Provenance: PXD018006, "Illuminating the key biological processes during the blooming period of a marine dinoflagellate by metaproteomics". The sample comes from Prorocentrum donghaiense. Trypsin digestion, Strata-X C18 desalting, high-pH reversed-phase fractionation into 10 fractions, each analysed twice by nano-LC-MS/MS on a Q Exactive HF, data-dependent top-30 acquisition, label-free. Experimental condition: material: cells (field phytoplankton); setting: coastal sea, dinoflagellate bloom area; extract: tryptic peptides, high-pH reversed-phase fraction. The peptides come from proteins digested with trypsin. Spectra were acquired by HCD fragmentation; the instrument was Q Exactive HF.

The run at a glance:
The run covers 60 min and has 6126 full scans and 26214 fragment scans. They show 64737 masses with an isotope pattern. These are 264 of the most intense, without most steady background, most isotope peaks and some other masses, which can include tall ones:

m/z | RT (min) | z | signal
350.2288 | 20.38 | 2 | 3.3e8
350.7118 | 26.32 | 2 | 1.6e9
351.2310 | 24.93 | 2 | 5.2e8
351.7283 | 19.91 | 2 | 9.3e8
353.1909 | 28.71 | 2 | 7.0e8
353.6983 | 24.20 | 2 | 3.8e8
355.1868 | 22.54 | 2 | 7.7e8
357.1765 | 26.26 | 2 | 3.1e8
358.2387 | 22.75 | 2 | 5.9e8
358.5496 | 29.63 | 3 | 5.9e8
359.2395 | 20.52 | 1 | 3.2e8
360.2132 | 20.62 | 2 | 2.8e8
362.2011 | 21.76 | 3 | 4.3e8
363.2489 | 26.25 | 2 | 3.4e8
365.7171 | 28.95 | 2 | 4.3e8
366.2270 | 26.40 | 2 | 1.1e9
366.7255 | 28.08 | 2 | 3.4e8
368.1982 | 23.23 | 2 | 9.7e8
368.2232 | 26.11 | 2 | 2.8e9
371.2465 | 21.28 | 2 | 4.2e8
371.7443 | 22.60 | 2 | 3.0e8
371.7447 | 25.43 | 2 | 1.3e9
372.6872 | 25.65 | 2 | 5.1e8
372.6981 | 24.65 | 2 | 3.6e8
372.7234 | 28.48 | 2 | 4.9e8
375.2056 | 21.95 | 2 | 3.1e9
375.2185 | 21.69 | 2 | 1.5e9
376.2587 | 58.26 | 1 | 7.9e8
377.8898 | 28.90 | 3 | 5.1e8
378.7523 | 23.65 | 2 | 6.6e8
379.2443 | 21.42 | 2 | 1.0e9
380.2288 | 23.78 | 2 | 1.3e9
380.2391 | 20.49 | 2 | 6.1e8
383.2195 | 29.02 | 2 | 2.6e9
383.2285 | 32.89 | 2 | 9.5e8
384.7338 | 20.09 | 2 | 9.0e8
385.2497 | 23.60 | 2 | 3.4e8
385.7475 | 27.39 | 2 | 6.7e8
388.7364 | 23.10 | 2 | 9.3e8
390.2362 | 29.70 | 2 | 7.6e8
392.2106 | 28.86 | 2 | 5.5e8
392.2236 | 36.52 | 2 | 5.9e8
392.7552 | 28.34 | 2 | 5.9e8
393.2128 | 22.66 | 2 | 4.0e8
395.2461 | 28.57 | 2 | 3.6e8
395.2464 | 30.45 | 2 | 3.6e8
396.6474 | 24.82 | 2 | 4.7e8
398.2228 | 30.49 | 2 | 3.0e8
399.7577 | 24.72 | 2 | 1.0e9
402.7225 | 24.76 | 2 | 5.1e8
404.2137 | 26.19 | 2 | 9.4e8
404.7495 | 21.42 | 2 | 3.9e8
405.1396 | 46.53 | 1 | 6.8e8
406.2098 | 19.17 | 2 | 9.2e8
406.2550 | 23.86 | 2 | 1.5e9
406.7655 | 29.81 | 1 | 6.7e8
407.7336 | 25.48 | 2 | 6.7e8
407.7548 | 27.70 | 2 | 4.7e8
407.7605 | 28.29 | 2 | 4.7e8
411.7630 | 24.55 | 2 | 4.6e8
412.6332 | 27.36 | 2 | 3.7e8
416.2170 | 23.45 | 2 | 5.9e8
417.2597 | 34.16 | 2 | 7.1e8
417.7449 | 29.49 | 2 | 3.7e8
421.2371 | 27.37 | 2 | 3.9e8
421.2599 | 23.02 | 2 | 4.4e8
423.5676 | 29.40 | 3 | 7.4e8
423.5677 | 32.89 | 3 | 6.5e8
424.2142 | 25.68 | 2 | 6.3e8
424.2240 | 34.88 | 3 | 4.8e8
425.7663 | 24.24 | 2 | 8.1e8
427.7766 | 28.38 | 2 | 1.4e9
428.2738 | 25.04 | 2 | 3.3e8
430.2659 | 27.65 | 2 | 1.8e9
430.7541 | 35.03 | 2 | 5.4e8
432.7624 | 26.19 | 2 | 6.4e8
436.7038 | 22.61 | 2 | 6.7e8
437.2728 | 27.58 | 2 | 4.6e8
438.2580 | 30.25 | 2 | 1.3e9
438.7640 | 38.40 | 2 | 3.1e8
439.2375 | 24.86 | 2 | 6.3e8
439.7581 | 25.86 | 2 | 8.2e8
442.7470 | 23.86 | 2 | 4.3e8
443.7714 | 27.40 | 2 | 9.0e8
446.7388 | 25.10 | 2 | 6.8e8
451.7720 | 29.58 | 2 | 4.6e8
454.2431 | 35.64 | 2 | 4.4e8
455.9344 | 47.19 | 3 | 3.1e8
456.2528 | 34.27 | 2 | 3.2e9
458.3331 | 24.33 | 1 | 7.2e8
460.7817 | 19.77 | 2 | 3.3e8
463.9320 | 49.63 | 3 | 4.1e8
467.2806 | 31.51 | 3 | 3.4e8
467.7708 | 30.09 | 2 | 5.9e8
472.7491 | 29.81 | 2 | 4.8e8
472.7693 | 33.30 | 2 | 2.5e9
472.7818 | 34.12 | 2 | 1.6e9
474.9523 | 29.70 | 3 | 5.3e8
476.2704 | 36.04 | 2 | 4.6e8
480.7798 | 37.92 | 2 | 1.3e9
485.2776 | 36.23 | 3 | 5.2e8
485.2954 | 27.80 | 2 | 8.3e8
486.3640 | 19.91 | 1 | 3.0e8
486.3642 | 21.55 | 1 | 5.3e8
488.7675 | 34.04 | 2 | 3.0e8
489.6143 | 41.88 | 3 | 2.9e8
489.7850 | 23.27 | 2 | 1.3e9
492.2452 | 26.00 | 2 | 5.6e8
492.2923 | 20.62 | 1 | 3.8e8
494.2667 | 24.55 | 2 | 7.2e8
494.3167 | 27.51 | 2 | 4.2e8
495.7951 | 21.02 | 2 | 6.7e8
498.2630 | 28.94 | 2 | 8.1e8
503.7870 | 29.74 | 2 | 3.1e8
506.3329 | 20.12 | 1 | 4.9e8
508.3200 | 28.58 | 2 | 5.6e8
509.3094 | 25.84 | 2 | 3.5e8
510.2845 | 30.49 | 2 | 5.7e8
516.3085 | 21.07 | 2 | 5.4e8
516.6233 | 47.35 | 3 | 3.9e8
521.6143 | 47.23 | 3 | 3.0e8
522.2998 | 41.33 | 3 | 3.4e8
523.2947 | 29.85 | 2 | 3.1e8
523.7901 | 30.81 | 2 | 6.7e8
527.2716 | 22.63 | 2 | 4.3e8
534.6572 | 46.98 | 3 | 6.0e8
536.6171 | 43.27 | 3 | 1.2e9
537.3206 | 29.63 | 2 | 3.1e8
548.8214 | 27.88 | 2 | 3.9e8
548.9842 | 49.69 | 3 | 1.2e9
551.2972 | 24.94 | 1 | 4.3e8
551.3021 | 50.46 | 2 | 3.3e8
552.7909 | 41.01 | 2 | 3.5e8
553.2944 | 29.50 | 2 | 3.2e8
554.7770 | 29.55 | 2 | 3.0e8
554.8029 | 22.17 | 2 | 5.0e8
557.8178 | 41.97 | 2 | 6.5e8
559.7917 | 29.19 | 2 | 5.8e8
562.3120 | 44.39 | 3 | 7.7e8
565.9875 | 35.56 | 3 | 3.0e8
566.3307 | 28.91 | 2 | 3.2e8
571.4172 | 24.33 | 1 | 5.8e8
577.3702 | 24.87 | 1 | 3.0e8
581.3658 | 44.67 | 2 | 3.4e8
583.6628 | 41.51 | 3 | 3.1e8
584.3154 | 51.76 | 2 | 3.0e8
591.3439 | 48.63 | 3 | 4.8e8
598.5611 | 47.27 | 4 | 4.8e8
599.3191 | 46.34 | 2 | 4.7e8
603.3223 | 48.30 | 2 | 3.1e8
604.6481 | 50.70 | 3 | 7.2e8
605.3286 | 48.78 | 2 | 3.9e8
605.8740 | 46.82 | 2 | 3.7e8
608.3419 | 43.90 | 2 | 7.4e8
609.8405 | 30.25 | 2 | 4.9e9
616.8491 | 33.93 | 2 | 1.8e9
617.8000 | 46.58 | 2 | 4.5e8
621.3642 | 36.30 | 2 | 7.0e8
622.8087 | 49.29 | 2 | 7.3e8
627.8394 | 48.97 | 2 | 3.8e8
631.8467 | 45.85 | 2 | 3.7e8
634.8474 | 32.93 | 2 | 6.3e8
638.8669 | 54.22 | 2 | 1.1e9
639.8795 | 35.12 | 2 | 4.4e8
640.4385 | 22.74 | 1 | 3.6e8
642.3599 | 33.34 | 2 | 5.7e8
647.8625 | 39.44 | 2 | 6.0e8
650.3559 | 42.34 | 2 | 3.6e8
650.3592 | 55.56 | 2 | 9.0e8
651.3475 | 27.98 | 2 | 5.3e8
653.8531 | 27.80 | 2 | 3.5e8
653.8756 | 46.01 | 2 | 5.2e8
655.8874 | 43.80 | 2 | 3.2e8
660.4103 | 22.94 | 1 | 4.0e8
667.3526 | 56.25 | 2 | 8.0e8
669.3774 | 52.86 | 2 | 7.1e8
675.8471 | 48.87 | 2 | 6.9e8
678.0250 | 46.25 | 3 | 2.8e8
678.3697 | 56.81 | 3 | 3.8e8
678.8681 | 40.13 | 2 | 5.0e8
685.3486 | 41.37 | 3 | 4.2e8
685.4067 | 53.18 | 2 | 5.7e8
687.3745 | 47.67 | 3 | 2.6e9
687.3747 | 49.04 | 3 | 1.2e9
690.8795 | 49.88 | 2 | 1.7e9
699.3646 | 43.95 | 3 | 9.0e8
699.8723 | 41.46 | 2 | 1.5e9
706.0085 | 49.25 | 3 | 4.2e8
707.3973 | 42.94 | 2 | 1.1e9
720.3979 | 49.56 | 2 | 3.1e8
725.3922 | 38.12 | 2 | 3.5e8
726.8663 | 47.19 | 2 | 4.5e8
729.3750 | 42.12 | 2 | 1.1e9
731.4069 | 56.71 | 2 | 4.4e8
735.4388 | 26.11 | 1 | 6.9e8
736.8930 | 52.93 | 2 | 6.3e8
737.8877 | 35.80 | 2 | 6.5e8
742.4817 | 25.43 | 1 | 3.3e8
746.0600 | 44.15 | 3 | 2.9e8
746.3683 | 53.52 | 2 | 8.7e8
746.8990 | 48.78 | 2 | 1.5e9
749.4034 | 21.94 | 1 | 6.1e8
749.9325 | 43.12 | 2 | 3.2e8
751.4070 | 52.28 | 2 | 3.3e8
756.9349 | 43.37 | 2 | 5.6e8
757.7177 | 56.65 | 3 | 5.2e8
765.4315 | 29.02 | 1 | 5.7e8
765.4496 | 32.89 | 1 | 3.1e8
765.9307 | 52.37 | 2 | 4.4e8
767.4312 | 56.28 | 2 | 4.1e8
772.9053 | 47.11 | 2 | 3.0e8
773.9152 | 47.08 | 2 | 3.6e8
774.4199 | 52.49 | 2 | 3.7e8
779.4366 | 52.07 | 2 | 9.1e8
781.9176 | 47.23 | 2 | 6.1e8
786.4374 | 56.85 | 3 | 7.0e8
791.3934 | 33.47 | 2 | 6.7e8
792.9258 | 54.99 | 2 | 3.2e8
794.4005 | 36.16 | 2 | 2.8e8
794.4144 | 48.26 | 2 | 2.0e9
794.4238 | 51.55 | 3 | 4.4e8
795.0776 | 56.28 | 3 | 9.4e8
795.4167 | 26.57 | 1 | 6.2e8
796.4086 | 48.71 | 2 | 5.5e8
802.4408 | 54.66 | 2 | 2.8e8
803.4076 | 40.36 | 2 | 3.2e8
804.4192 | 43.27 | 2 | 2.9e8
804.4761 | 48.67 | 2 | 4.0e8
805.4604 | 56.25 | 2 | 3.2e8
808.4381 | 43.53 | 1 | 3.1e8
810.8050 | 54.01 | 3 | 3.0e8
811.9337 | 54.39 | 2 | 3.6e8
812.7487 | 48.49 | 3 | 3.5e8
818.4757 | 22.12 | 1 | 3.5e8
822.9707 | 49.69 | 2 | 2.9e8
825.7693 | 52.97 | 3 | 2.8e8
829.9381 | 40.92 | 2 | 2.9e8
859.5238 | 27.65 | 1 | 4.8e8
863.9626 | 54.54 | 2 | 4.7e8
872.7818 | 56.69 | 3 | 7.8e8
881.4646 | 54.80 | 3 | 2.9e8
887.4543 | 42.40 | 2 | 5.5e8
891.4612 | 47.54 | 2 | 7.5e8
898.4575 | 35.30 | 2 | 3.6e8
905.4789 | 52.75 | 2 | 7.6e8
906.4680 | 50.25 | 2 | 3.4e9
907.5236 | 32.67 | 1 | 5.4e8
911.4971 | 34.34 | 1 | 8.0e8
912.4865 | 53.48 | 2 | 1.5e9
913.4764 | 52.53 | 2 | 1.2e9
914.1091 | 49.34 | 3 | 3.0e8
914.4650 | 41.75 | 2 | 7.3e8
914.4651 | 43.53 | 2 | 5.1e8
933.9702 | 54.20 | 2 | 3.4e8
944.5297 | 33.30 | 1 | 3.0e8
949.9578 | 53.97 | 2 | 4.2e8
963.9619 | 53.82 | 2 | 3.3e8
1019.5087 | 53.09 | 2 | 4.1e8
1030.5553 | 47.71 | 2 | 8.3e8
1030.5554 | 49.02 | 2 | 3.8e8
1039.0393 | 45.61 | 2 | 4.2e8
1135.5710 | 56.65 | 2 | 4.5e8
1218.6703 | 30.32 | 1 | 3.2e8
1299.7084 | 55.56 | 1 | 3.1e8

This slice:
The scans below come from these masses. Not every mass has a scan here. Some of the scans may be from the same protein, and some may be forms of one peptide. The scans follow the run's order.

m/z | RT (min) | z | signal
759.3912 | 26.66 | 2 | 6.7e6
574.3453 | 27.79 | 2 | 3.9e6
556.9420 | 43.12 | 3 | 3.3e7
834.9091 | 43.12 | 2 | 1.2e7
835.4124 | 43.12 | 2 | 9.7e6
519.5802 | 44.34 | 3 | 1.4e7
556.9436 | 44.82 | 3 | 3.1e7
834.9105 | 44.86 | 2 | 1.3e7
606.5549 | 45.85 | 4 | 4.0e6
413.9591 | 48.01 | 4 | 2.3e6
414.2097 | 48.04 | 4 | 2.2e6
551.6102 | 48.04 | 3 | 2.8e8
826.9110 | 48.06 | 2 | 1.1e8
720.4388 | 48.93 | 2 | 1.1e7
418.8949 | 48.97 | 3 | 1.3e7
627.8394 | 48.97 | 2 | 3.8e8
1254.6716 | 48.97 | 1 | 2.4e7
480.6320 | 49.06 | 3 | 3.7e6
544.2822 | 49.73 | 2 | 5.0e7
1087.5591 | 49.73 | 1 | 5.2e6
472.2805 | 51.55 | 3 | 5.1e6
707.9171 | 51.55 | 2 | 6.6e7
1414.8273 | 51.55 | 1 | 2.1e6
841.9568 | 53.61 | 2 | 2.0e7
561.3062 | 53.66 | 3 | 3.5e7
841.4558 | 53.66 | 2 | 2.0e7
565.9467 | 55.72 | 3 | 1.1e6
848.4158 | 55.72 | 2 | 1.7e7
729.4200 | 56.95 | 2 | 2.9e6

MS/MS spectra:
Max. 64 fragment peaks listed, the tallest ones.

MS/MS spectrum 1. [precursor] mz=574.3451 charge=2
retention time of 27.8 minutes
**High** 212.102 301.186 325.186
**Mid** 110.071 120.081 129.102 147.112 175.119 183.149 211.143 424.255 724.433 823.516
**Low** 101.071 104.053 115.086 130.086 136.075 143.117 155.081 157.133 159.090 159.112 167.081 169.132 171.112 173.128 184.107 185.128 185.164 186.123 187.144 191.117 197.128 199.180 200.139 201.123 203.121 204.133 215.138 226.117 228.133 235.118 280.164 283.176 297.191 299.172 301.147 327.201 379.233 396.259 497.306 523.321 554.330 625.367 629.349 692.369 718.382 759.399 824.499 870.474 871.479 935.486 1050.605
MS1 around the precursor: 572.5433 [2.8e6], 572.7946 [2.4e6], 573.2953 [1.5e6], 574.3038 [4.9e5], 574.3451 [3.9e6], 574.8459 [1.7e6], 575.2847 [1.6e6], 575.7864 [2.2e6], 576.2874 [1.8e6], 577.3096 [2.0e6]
Identified fragments: y1 147.11 | y2 204.13 | y3 301.19 | y5 497.31 | y6 554.33 | y7 625.37 | y8 724.43 | b2 212.10 | b3 325.19 | b4 424.26 | b5 523.32 | y1-H2O 129.10 | y1-NH3 130.09 | y2-H2O 186.12 | y3-H2O 283.18 | a2 184.11 | a3 297.19 | a4 396.26 | int(VA-CO) 143.12 | int(GP) 155.08 | int(PV-CO) 169.13 | int(VA) 171.11 | int(PV) 197.13 | int(NI-CO) 200.14 | int(AGP) 226.12 | int(NI) 228.13 | int(NIV) 327.20
Candidate sequences:
* PNIVVAGPVPGK, 0.99

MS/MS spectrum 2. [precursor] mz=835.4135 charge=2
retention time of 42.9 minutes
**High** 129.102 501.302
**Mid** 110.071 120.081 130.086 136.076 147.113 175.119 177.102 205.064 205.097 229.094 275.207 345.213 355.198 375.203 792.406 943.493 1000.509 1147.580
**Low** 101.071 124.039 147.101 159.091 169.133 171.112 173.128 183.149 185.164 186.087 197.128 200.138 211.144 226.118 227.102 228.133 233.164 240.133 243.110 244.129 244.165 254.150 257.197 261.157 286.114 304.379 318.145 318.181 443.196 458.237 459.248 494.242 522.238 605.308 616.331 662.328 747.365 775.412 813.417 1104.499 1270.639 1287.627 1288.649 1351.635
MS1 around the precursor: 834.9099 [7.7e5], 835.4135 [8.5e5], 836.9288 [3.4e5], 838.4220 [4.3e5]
Identified fragments: y1 147.11 | y2 275.21 | y4 501.30 | y5 616.33 | y6 747.37 | y8 943.49 | y9 1000.51 | y10 1147.58 | y12 1351.64 | b2 205.10 | b3 318.18 | b4 375.20 | b5 522.24 | y1-H2O 129.10 | y1-NH3 130.09 | y2-H2O 257.20 | b5-CH4SO 458.24 | b6-CH4SO 605.31 | b7-CH4SO 662.33 | a2 177.10 | a5 494.24 | int(PV-CO) 169.13 | int(LG) 171.11 | int(PV) 197.13 | int(GM(ox)) 205.06 | int(PE) 227.10 | int(FL-CO) 233.16 | int(GPV) 254.15 | int(FL) 261.16 | int(LGM(ox)) 318.15 | int(PEK) 355.20 | int(PVMD) 443.20 | immonium F 120.08
Candidate sequences:
* GFLGM(ox)FGPVMDPEKK as its M+1 isotope, 0.99

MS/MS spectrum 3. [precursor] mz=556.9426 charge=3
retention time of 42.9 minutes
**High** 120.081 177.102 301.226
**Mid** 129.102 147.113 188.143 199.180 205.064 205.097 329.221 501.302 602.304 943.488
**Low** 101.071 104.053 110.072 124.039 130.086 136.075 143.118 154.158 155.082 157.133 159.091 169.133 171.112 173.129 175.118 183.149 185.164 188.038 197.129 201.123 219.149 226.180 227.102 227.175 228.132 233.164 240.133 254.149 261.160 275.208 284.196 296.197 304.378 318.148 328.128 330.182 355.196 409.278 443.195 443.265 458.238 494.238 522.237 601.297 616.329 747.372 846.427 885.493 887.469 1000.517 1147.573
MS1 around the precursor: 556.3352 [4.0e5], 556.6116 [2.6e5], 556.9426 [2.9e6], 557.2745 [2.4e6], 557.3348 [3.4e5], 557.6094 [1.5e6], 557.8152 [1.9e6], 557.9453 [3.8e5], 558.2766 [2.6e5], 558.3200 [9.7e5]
Identified fragments: y1 147.11 | y2 275.21 | y4 501.30 | y5 616.33 | y6 747.37 | y8 943.49 | y9 1000.52 | y10 1147.57 | b2 205.10 | b5 522.24 | y1-H2O 129.10 | y1-NH3 130.09 | b5-CH4SO 458.24 | a2 177.10 | a5 494.24 | int(LG-CO) 143.12 | int(GP) 155.08 | int(PV-CO) 169.13 | int(LG) 171.11 | int(PV) 197.13 | int(GM(ox)) 205.06 | int(PE) 227.10 | int(FL-CO) 233.16 | int(GPV) 254.15 | int(FL) 261.16 | int(LGM(ox)) 318.15 | int(PEK) 355.20 | int(PVMD) 443.20 | immonium M 104.05 | immonium F 120.08
Candidate sequences:
* GFLGM(ox)FGPVMDPEKK, 0.99

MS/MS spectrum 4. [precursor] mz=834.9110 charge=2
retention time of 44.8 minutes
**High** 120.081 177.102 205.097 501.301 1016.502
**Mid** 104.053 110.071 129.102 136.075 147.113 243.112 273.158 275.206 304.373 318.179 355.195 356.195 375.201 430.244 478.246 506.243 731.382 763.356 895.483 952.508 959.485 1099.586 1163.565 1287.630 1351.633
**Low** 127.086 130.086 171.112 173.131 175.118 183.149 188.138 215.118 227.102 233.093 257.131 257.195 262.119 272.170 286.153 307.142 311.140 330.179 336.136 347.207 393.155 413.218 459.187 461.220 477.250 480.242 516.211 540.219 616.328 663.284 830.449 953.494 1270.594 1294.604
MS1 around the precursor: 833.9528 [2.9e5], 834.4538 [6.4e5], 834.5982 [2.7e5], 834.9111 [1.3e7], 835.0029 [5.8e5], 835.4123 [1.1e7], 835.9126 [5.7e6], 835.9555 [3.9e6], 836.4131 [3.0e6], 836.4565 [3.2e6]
Same neutral mass as scan 3, in a different charge state, but 2 min later. A modification may sit on another residue here, which would move the fragments between the two sites. Recurring here: that scan's b2, y1, y2, y4 and y5.
Identified fragments: y1 147.11 | y2 275.21 | y4 501.30 | y5 616.33 | y6 763.36 | y8 959.49 | y8^2+ 480.24 | y9 1016.50 | y10 1163.57 | y11 1294.60 | y12 1351.63 | b2 205.10 | b3 318.18 | b4 375.20 | b5 506.24 | y1-H2O 129.10 | y1-NH3 130.09 | y2-H2O 257.20 | y8-CH4SO 895.48 | y9-CH4SO 952.51 | y12-CH4SO 1287.63 | a2 177.10 | a4 347.21 | a5 478.25 | int(LG) 171.11 | int(PE) 227.10 | int(GMF) 336.14 | int(PEK) 355.20 | int(GMFG) 393.16 | int(PVM(ox)D) 459.19 | immonium M 104.05 | immonium F 120.08
Candidate sequences:
* GFLGMFGPVM(ox)DPEKK, 0.99

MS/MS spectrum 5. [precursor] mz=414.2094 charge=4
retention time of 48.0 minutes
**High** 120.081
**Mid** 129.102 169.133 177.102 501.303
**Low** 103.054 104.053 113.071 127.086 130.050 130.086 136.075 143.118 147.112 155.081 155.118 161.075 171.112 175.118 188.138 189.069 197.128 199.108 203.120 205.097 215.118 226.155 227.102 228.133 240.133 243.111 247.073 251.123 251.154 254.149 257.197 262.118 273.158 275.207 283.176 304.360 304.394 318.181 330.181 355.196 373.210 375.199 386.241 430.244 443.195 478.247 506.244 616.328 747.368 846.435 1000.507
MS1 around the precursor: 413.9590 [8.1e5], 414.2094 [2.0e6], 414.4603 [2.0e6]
Identified fragments: y1 147.11 | y2 275.21 | y4 501.30 | y4^2+ 251.15 | y5 616.33 | y6 747.37 | y7 846.44 | y9 1000.51 | b2 205.10 | b3 318.18 | b4 375.20 | b5 506.24 | y1-H2O 129.10 | y1-NH3 130.09 | y2-H2O 257.20 | y3-H2O 386.24 | a2 177.10 | a5 478.25 | int(GP-CO) 127.09 | int(LG-CO) 143.12 | int(GP) 155.08 | int(GM-CO) 161.08 | int(PV-CO) 169.13 | int(LG) 171.11 | int(GM) 189.07 | int(PV) 197.13 | int(PE-CO) 199.11 | int(PE) 227.10 | int(MD) 247.07 | int(GPV) 254.15 | int(PEK) 355.20 | int(PVMD) 443.20 | immonium M 104.05 | immonium F 120.08
Candidate sequences:
* GFLGMFGPVMDPEKK as its M+1 isotope, 0.99

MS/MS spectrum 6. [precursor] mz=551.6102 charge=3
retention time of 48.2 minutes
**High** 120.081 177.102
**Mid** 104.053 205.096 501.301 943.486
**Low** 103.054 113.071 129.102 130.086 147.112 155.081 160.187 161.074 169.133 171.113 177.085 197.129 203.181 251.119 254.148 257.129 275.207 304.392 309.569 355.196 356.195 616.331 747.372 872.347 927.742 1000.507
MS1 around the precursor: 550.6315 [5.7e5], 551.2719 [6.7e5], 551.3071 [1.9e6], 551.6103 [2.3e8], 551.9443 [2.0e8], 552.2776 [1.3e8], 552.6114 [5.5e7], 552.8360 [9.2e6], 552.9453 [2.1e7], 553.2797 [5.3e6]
Against scan 3, this peptide measures about 16.00 Da lighter. The peaks in common include that scan's b2, y1, y2, y4, y5, y6, y8 and y9.
Identified fragments: y1 147.11 | y2 275.21 | y4 501.30 | y5 616.33 | y6 747.37 | y8 943.49 | y9 1000.51 | b2 205.10 | y1-H2O 129.10 | y1-NH3 130.09 | a2 177.10 | int(GP) 155.08 | int(PV-CO) 169.13 | int(LG) 171.11 | int(PV) 197.13 | int(GPV) 254.15 | int(PEK) 355.20 | immonium M 104.05 | immonium F 120.08
Candidate sequences:
* GFLGMFGPVMDPEKK, 0.99

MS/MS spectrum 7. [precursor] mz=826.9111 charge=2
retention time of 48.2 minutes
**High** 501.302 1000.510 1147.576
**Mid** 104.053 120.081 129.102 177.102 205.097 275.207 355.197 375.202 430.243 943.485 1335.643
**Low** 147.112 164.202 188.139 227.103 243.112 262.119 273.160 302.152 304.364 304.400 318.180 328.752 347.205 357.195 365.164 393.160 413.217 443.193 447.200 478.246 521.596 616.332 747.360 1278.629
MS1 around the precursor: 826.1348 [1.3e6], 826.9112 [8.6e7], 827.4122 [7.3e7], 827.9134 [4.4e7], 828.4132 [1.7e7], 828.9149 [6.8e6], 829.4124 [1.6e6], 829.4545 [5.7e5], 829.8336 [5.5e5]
Same neutral mass as scan 6, at another charge and at about the same time. Recurring here: scan 6's b2, y1, y2, y4, y5, y6, y8 and y9.
Identified fragments: y1 147.11 | y2 275.21 | y4 501.30 | y5 616.33 | y6 747.36 | y8 943.49 | y9 1000.51 | y10 1147.58 | y11 1278.63 | y12 1335.64 | b2 205.10 | b3 318.18 | b4 375.20 | y1-H2O 129.10 | b4-H2O 357.20 | a2 177.10 | a4 347.21 | int(PE) 227.10 | int(LGM) 302.15 | int(PEK) 355.20 | int(GMFG) 393.16 | int(PVMD) 443.19 | immonium M 104.05 | immonium F 120.08
Candidate sequences:
* GFLGMFGPVMDPEKK, 0.99

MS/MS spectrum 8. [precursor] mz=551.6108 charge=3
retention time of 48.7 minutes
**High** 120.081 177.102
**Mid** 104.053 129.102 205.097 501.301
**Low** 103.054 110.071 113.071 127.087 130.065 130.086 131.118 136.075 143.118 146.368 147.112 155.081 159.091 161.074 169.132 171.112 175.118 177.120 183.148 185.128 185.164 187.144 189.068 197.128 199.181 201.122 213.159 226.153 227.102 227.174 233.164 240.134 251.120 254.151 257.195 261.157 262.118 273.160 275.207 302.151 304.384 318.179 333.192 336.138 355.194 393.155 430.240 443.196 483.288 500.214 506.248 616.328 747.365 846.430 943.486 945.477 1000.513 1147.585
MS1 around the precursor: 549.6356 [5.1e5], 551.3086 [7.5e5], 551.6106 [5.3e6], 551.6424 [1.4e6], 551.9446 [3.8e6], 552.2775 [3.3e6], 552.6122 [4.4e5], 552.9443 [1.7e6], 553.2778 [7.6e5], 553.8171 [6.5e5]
Same precursor as scan 6. Recurring here: that scan's b2, y1, y2, y4, y5, y6, y8 and y9.
Identified fragments: y1 147.11 | y2 275.21 | y4 501.30 | y5 616.33 | y6 747.37 | y7 846.43 | y8 943.49 | y9 1000.51 | y10 1147.59 | b2 205.10 | b3 318.18 | b5 506.25 | y1-H2O 129.10 | y1-NH3 130.09 | y2-H2O 257.20 | y4-H2O 483.29 | a2 177.10 | int(GP-CO) 127.09 | int(LG-CO) 143.12 | int(GP) 155.08 | int(GM-CO) 161.07 | int(PV-CO) 169.13 | int(LG) 171.11 | int(GM) 189.07 | int(PV) 197.13 | int(PE) 227.10 | int(FL-CO) 233.16 | int(GPV) 254.15 | int(FL) 261.16 | int(LGM) 302.15 | int(GMF) 336.14 | int(PEK) 355.19 | int(GMFG) 393.16 | int(PVMD) 443.20 | immonium M 104.05 | immonium F 120.08
Candidate sequences:
* GFLGMFGPVMDPEKK, 0.99

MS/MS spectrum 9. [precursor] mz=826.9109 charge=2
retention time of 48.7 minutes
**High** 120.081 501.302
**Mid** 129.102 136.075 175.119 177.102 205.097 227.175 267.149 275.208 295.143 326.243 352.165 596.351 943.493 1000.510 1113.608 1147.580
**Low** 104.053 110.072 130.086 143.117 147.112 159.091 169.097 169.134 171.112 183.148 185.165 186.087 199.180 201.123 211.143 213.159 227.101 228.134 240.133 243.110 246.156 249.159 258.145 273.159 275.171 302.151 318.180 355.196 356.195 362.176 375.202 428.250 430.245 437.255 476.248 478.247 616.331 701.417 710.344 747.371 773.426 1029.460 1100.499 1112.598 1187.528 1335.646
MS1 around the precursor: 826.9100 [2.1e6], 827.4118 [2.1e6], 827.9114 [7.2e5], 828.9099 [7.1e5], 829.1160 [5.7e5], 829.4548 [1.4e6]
The same precursor as scan 7. The peaks in common include that scan's y2, y4, y5, y6, y8, y9, y10 and y12.
Identified fragments: y1 147.11 | y2 275.21 | y4 501.30 | y5 616.33 | y6 747.37 | y8 943.49 | y9 1000.51 | y10 1147.58 | y12 1335.65 | b2 205.10 | b3 318.18 | b4 375.20 | y1-H2O 129.10 | y1-NH3 130.09 | a2 177.10 | int(LGM) 302.15 | int(PEK) 355.20 | immonium M 104.05 | immonium F 120.08
Candidate sequences:
* GFLGMFGPVMDPEKK, 0.99

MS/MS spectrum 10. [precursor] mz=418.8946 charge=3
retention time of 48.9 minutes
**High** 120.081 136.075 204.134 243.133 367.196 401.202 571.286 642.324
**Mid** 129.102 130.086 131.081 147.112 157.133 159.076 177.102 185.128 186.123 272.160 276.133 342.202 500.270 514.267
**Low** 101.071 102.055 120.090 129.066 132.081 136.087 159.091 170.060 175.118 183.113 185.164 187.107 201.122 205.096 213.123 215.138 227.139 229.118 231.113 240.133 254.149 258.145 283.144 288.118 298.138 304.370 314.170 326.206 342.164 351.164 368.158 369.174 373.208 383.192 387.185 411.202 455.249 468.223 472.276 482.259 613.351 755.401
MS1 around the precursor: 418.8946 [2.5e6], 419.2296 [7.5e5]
Identified fragments: y1 147.11 | y2 204.13 | y3 367.20 | y4 514.27 | y5 571.29 | y6 642.32 | y7 755.40 | b2 159.08 | b3 272.16 | b4 401.20 | b5 500.27 | b6 613.35 | y1-H2O 129.10 | y1-NH3 130.09 | y2-H2O 186.12 | y2-NH3 187.11 | b3-H2O 254.15 | b4-H2O 383.19 | b5-H2O 482.26 | a2 131.08 | a4 373.21 | a5 472.28 | int(AG-CO) 101.07 | int(AG) 129.07 | int(AL-CO) 157.13 | int(GF-CO) 177.10 | int(AL) 185.13 | int(EV-CO) 201.12 | int(GF) 205.10 | int(LE-CO) 215.14 | int(EV) 229.12 | int(LE) 243.13 | int(AGF) 276.13 | int(ALE) 314.17 | int(LEV) 342.20 | int(GFY) 368.16 | immonium E 102.06 | immonium F 120.08 | immonium Y 136.08
Candidate sequences:
* SALEVLAGFYGK, 0.99

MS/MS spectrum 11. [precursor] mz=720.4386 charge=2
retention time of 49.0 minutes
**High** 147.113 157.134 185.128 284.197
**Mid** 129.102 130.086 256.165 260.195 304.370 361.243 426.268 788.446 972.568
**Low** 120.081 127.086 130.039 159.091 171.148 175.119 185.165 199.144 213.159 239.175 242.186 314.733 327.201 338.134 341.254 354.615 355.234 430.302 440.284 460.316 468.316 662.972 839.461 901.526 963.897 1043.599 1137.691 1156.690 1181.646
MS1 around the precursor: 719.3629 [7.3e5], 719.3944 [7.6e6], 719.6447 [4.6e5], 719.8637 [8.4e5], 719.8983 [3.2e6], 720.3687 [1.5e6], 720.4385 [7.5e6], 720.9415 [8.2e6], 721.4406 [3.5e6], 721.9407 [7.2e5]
Identified fragments: y1 147.11 | y2 260.20 | y3 361.24 | y4 460.32 | y8 788.45 | y9 901.53 | y10 972.57 | y11 1043.60 | y12 1156.69 | b2 185.13 | b3 284.20 | b5 468.32 | y1-H2O 129.10 | y1-NH3 130.09 | y2-H2O 242.19 | a2 157.13 | int(VV-CO) 171.15 | int(IV-CO) 185.17 | int(VV) 199.14 | int(IV) 213.16 | int(LAA) 256.17 | int(VLAA) 355.23
Candidate sequences:
* AIVLAALGDGVVTLK, 0.90

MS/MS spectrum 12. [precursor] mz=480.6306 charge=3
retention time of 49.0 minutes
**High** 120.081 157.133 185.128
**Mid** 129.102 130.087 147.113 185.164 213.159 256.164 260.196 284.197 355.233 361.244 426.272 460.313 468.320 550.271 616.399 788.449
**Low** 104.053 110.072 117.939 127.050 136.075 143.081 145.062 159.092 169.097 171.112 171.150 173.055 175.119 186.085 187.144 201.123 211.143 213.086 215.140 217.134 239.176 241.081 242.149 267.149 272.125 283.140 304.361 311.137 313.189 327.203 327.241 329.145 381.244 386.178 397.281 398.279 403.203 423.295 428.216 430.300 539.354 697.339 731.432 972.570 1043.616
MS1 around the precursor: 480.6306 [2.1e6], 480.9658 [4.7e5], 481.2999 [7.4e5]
The same neutral mass as scan 11, in a different charge state and at about the same time. The peaks in common include scan 11's b5, y1, y2, y3, y4, y8, y10 and y11.
Identified fragments: y1 147.11 | y2 260.20 | y3 361.24 | y4 460.31 | y6 616.40 | y7 731.43 | y8 788.45 | y10 972.57 | y11 1043.62 | b2 185.13 | b3 284.20 | b4 397.28 | b5 468.32 | b6 539.35 | y1-H2O 129.10 | y1-NH3 130.09 | a2 157.13 | int(AA) 143.08 | int(GD-CO) 145.06 | int(LG) 171.11 | int(GD) 173.06 | int(IV-CO) 185.16 | int(TL-CO) 187.14 | int(VT) 201.12 | int(IV) 213.16 | int(TL) 215.14 | int(ALG) 242.15 | int(LAA) 256.16 | int(DGV) 272.13 | int(AALG) 313.19 | int(GDGV) 329.15 | int(VLAA) 355.23
Candidate sequences:
* AIVLAALGDGVVTLK, 0.99

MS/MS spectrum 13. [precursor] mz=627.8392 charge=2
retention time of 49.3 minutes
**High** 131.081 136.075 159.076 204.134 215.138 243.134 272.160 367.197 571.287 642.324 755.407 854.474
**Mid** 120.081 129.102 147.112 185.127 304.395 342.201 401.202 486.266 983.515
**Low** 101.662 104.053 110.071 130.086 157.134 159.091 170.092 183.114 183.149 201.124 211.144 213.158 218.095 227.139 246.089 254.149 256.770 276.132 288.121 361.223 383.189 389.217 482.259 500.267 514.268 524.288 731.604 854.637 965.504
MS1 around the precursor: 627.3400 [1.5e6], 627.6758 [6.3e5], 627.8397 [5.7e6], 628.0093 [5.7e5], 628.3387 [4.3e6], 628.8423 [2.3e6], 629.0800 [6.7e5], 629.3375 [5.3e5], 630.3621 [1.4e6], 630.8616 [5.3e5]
Same neutral mass as scan 10, in a different charge state and at about the same time. Recurring here: that scan's b5, y1, y2, y3, y4, y5, y6 and y7.
Identified fragments: y1 147.11 | y2 204.13 | y3 367.20 | y4 514.27 | y5 571.29 | y6 642.32 | y7 755.41 | y8 854.47 | y9 983.52 | b2 159.08 | b3 272.16 | b4 401.20 | b5 500.27 | y1-H2O 129.10 | y1-NH3 130.09 | y9-H2O 965.50 | b3-H2O 254.15 | b4-H2O 383.19 | b5-H2O 482.26 | a2 131.08 | int(AL-CO) 157.13 | int(AL) 185.13 | int(VL) 213.16 | int(LE-CO) 215.14 | int(LE) 243.13 | int(AGF) 276.13 | int(LEV) 342.20 | int(LAGF) 389.22 | immonium F 120.08 | immonium Y 136.08
Candidate sequences:
* SALEVLAGFYGK, 0.99

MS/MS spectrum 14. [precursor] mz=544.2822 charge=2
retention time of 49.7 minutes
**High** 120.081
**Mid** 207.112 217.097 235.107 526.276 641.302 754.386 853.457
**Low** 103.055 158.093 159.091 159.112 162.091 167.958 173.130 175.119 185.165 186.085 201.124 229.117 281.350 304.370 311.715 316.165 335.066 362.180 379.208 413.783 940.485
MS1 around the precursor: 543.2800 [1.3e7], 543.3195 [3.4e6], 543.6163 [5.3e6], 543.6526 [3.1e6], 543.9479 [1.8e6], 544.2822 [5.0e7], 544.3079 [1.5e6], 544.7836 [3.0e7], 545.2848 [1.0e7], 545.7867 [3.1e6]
Identified fragments: y1 175.12 | y3 379.21 | y4 526.28 | y5 641.30 | y6 754.39 | y7 853.46 | y8 940.49 | b2 235.11 | y1-NH3 158.09 | y3-NH3 362.18 | b2-H2O 217.10 | b3-H2O 316.17 | a2 207.11 | int(ID-CO) 201.12 | int(ID) 229.12 | immonium F 120.08
Candidate sequences:
* FSVIDFGFR, 0.99

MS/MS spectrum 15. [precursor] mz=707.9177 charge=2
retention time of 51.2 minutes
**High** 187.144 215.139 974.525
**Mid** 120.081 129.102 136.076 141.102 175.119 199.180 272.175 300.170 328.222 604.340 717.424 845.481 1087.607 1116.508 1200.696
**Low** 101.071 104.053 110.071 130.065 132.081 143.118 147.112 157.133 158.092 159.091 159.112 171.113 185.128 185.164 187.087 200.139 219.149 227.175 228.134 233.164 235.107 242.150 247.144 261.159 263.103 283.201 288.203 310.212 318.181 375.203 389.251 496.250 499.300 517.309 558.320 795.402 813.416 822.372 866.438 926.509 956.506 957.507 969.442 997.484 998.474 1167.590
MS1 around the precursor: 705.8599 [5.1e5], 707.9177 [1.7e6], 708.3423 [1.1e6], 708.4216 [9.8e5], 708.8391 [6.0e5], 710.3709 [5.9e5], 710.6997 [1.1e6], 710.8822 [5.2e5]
Identified fragments: y1 175.12 | y2 288.20 | y3 389.25 | y4 517.31 | y5 604.34 | y6 717.42 | y7 845.48 | y8 974.53 | y9 1087.61 | y10 1200.70 | b2 215.14 | b3 328.22 | y1-NH3 158.09 | y4-H2O 499.30 | y8-H2O 956.51 | y8-NH3 957.51 | b3-H2O 310.21 | a2 187.14 | int(LL-CO) 199.18 | int(LL) 227.18 | int(QL) 242.15 | immonium Q 101.07
Candidate sequences:
* TLLIEQLSQTLR, 0.99

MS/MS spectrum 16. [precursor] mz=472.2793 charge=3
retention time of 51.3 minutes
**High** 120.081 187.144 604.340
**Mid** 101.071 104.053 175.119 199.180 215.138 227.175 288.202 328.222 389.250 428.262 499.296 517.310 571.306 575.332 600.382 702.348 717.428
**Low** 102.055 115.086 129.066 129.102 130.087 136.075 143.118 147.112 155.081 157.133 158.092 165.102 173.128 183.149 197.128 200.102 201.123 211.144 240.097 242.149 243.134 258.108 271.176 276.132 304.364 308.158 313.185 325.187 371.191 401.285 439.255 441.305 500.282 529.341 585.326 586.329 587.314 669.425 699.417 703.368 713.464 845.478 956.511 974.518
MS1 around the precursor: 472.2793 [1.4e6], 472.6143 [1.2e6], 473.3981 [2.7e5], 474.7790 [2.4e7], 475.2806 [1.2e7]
Same neutral mass as scan 15, at another charge and at about the same time. The peaks in common include that scan's y1, y2, y3, y4, y5, y6, y7 and y8.
Identified fragments: y1 175.12 | y2 288.20 | y3 389.25 | y4 517.31 | y5 604.34 | y6 717.43 | y7 845.48 | y8 974.52 | b2 215.14 | b3 328.22 | b4 441.31 | y1-NH3 158.09 | y2-NH3 271.18 | y4-H2O 499.30 | y4-NH3 500.28 | y5-H2O 586.33 | y5-NH3 587.31 | y6-H2O 699.42 | y8-H2O 956.51 | b2-H2O 197.13 | a2 187.14 | int(LS-CO) 173.13 | int(LL-CO) 199.18 | int(LS) 201.12 | int(LL) 227.18 | int(EQ-H2O) 240.10 | int(QL) 242.15 | int(IE) 243.13 | int(EQ) 258.11 | int(IEQ) 371.19 | immonium Q 101.07 | immonium E 102.06
Candidate sequences:
* TLLIEQLSQTLR, 0.99

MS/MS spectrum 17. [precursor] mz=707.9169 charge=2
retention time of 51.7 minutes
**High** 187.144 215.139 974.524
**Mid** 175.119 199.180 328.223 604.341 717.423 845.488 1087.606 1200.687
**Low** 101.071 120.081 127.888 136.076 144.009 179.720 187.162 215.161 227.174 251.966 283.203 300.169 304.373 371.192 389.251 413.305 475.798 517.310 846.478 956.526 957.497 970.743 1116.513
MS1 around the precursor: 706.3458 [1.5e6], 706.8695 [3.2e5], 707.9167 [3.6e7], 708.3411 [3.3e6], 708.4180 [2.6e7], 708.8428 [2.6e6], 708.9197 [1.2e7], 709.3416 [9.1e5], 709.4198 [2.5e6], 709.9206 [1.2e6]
Same precursor as scan 15. The peaks in common include that scan's y3, y4, y5, y6, y7, y8, y9 and y10.
Identified fragments: y1 175.12 | y3 389.25 | y4 517.31 | y5 604.34 | y6 717.42 | y7 845.49 | y8 974.52 | y9 1087.61 | y10 1200.69 | b2 215.14 | b3 328.22 | y8-NH3 957.50 | a2 187.14 | int(LL-CO) 199.18 | int(LL) 227.17 | int(IEQ) 371.19 | immonium Q 101.07
Candidate sequences:
* TLLIEQLSQTLR, 0.99

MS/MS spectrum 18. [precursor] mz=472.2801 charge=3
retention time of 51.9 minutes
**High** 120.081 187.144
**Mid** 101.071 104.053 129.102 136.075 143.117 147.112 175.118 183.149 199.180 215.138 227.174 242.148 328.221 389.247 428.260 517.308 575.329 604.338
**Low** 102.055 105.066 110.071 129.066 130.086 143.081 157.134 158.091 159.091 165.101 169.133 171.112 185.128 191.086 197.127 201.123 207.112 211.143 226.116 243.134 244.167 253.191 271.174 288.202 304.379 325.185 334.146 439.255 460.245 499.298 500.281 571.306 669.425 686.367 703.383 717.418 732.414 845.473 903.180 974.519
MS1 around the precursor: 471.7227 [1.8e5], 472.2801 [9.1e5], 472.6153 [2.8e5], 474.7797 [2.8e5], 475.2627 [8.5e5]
Same neutral mass as scan 17, at another charge and at about the same time. Shared peaks include that scan's b3, y1, y3, y4, y5, y6, y7 and y8.
Identified fragments: y1 175.12 | y2 288.20 | y3 389.25 | y4 517.31 | y5 604.34 | y6 717.42 | y7 845.47 | y8 974.52 | b2 215.14 | b3 328.22 | y1-NH3 158.09 | y2-NH3 271.17 | y4-H2O 499.30 | y4-NH3 500.28 | b2-H2O 197.13 | a2 187.14 | immonium Q 101.07 | immonium E 102.06
Candidate sequences:
* TLLIEQLSQTLR, 0.99

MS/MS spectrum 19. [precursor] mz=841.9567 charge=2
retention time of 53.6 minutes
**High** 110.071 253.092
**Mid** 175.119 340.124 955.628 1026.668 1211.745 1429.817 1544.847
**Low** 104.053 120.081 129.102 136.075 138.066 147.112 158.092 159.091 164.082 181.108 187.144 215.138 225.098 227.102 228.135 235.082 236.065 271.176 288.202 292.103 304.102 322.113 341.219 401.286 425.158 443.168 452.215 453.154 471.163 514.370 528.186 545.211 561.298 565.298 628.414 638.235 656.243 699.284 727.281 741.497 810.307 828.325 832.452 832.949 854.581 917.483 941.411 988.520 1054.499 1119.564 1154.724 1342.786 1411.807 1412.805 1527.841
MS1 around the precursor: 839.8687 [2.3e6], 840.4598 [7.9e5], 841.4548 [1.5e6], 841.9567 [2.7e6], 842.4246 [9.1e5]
Identified fragments: y1 175.12 | y2 288.20 | y3 401.29 | y4 514.37 | y5 628.41 | y6 741.50 | y7 854.58 | y8 955.63 | y9 1026.67 | y10 1154.72 | y11 1211.75 | y12 1342.79 | y13 1429.82 | y14 1544.85 | b2 253.09 | b3 340.12 | b4 471.16 | b5 528.19 | b6 656.24 | b7 727.28 | b8 828.33 | b9 941.41 | b10 1054.50 | y1-NH3 158.09 | y2-NH3 271.18 | y13-H2O 1411.81 | b2-H2O 235.08 | b3-H2O 322.11 | b4-H2O 453.15 | b6-H2O 638.24 | a2 225.10 | a4 443.17 | a7 699.28 | parent-H2O^2+ 832.45 | parent-NH3^2+ 832.95 | int(TL-CO) 187.14 | int(TL) 215.14 | int(LN) 228.14 | int(LLN) 341.22 | immonium M 104.05 | immonium H 110.07 | y13-H2O 13C 1412.81
Candidate sequences:
* HDSMGQATLLNLLLR as its M+1 isotope, 0.99

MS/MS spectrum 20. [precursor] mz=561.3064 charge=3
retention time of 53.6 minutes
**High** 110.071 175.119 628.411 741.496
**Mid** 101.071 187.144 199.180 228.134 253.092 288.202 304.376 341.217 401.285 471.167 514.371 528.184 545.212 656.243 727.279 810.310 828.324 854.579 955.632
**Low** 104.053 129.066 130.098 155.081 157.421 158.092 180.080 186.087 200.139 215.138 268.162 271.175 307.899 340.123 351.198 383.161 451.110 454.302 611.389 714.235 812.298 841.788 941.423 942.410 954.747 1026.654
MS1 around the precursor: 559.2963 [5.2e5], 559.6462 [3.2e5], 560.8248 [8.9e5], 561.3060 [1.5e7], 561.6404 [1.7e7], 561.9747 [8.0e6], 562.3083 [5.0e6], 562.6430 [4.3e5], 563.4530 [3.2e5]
Identified fragments: y1 175.12 | y2 288.20 | y3 401.29 | y4 514.37 | y5 628.41 | y6 741.50 | y7 854.58 | y8 955.63 | y9 1026.65 | b2 253.09 | b3 340.12 | b4 471.17 | b5 528.18 | b6 656.24 | b7 727.28 | b8 828.32 | y1-NH3 158.09 | y2-NH3 271.18 | y5-NH3 611.39 | b8-H2O 810.31 | int(GQ) 186.09 | int(TL-CO) 187.14 | int(LN-CO) 200.14 | int(TL) 215.14 | int(LN) 228.13 | int(LLN) 341.22 | int(LLNL) 454.30 | immonium Q 101.07 | immonium M 104.05 | immonium H 110.07
Candidate sequences:
* HDSMGQATLLNLLLR, 0.99

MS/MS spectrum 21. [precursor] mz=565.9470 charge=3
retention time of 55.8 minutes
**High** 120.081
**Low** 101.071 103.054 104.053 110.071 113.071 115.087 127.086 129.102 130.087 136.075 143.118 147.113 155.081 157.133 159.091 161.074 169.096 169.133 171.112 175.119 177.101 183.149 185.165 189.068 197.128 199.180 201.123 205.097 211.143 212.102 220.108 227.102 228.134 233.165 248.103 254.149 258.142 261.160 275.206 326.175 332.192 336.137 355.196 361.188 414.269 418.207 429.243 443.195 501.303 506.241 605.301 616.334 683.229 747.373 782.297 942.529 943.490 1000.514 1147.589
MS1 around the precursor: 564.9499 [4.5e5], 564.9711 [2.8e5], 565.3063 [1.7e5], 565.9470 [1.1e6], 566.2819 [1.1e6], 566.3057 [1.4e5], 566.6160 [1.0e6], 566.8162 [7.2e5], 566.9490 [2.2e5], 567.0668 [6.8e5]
Compared with scan 8, this peptide measures about 43.01 Da heavier. Shared peaks include scan 8's y1, y2, y4, y5, y6, y8, y9 and y10. Moved by the same mass: scan 8's b2 to 248.10, b3 to 361.19.
Identified fragments: y1 147.11 | y2 275.21 | y4 501.30 | y5 616.33 | y6 747.37 | y8 943.49 | y9 1000.51 | y10 1147.59 | b2 248.10 | b3 361.19 | b4 418.21 | y1-H2O 129.10 | y1-NH3 130.09 | a2 220.11 | int(GP-CO) 127.09 | int(LG-CO) 143.12 | int(GP) 155.08 | int(GM-CO) 161.07 | int(PV-CO) 169.13 | int(LG) 171.11 | int(FG-CO) 177.10 | int(GM) 189.07 | int(PV) 197.13 | int(FG) 205.10 | int(PE) 227.10 | int(FL-CO) 233.17 | int(GPV) 254.15 | int(FL) 261.16 | int(GMF) 336.14 | int(PEK) 355.20 | int(PVMD) 443.20 | immonium M 104.05 | immonium F 120.08
Candidate sequences:
* (carb)-GFLGMFGPVMDPEKK, 0.85

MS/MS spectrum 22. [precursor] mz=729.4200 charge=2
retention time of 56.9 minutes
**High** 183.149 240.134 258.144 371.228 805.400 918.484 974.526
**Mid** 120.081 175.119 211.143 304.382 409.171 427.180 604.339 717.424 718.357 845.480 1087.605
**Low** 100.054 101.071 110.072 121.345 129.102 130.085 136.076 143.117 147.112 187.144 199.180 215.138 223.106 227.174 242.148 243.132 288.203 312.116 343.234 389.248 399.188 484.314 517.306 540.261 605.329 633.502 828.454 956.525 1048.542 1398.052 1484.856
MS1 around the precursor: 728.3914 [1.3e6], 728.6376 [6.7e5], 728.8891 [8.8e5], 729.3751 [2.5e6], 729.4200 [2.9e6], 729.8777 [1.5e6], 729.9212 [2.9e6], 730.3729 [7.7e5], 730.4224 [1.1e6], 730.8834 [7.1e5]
Against scan 15, the neutral mass is about 43.00 Da heavier. Recurring here: scan 15's y2, y3, y4, y5, y6, y7, y8 and y9. Shifted by that mass: that scan's b2 to 258.14, b3 to 371.23.
Identified fragments: y1 175.12 | y2 288.20 | y3 389.25 | y4 517.31 | y5 604.34 | y6 717.42 | y7 845.48 | y8 974.53 | y9 1087.61 | b2 258.14 | b3 371.23 | b4 484.31 | y7-NH3 828.45 | y8-H2O 956.53 | b2-H2O 240.13 | a3 343.23 | int(TL-CO) 187.14 | int(LL-CO) 199.18 | int(TL) 215.14 | int(LL) 227.17 | int(QL) 242.15 | int(IE) 243.13 | immonium Q 101.07
Candidate sequences:
* (carb)-TLLIEQLSQTLR, 0.90

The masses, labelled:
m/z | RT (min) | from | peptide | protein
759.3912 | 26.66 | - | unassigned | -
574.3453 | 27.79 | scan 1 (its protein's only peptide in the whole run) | PNIVVAGPVPGK | Cytochrome f large domain-containing protein (A0ABN9VA25) (rests on one peptide)
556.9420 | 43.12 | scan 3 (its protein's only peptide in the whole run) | GFLGM(ox)FGPVMDPEKK | Uncharacterized protein (A0ABN9Y1V5) (rests on one peptide)
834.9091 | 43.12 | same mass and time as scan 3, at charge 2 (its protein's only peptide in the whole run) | GFLGM(ox)FGPVMDPEKK | Uncharacterized protein (A0ABN9Y1V5) (rests on one peptide)
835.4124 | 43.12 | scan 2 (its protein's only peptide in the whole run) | GFLGM(ox)FGPVMDPEKK as its M+1 isotope | Uncharacterized protein (A0ABN9Y1V5) (rests on one peptide)
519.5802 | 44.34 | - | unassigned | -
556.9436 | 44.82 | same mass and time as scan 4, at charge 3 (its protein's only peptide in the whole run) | GFLGMFGPVM(ox)DPEKK | Uncharacterized protein (A0ABN9Y1V5) (rests on one peptide)
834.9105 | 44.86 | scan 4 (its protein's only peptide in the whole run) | GFLGMFGPVM(ox)DPEKK | Uncharacterized protein (A0ABN9Y1V5) (rests on one peptide)
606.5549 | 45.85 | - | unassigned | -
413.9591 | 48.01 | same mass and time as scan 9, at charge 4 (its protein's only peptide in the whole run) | GFLGMFGPVMDPEKK | Uncharacterized protein (A0ABN9Y1V5) (rests on one peptide)
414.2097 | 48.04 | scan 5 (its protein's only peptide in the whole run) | GFLGMFGPVMDPEKK as its M+1 isotope | Uncharacterized protein (A0ABN9Y1V5) (rests on one peptide)
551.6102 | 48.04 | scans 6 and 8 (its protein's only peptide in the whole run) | GFLGMFGPVMDPEKK | Uncharacterized protein (A0ABN9Y1V5) (rests on one peptide)
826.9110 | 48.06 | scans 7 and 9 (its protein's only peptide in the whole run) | GFLGMFGPVMDPEKK | Uncharacterized protein (A0ABN9Y1V5) (rests on one peptide)
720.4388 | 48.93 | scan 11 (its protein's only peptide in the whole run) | AIVLAALGDGVVTLK | Enolpyruvate transferase domain-containing protein (A0ABN9WBS8) (rests on one peptide)
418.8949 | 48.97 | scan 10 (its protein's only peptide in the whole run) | SALEVLAGFYGK | Uncharacterized protein (A0ABN9X8A5) (rests on one peptide)
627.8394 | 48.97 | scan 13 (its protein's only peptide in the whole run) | SALEVLAGFYGK | Uncharacterized protein (A0ABN9X8A5) (rests on one peptide)
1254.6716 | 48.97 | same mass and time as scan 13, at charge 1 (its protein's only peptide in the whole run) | SALEVLAGFYGK | Uncharacterized protein (A0ABN9X8A5) (rests on one peptide)
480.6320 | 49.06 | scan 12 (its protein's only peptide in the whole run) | AIVLAALGDGVVTLK | Enolpyruvate transferase domain-containing protein (A0ABN9WBS8) (rests on one peptide)
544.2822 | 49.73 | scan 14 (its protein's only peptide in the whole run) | FSVIDFGFR | Nicotinamide phosphoribosyltransferase (A0ABN9WVE4) (rests on one peptide)
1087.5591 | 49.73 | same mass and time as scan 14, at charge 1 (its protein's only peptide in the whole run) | FSVIDFGFR | Nicotinamide phosphoribosyltransferase (A0ABN9WVE4) (rests on one peptide)
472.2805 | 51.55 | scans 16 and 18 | TLLIEQLSQTLR | PCI domain-containing protein (A0ABN9TBF3)
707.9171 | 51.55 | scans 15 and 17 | TLLIEQLSQTLR | PCI domain-containing protein (A0ABN9TBF3)
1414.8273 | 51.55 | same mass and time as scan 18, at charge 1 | TLLIEQLSQTLR | PCI domain-containing protein (A0ABN9TBF3)
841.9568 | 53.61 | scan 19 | HDSMGQATLLNLLLR as its M+1 isotope | PCI domain-containing protein (A0ABN9TBF3)
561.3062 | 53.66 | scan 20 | HDSMGQATLLNLLLR | PCI domain-containing protein (A0ABN9TBF3)
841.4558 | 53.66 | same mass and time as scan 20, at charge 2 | HDSMGQATLLNLLLR | PCI domain-containing protein (A0ABN9TBF3)
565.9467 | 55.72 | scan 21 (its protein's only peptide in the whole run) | (carb)-GFLGMFGPVMDPEKK | Uncharacterized protein (A0ABN9Y1V5) (rests on one peptide)
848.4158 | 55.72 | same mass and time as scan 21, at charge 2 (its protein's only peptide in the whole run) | (carb)-GFLGMFGPVMDPEKK | Uncharacterized protein (A0ABN9Y1V5) (rests on one peptide)
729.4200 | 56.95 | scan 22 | (carb)-TLLIEQLSQTLR | PCI domain-containing protein (A0ABN9TBF3)

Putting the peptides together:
- Scans 15, 16, 17, 18, 19, 20 and 22: 2 peptides of PCI domain-containing protein (PCOR1329_LOCUS37472, A0ABN9TBF3, Prorocentrum cordatum). These scans cover residues 40-51 and 223-237 of its 523 residues.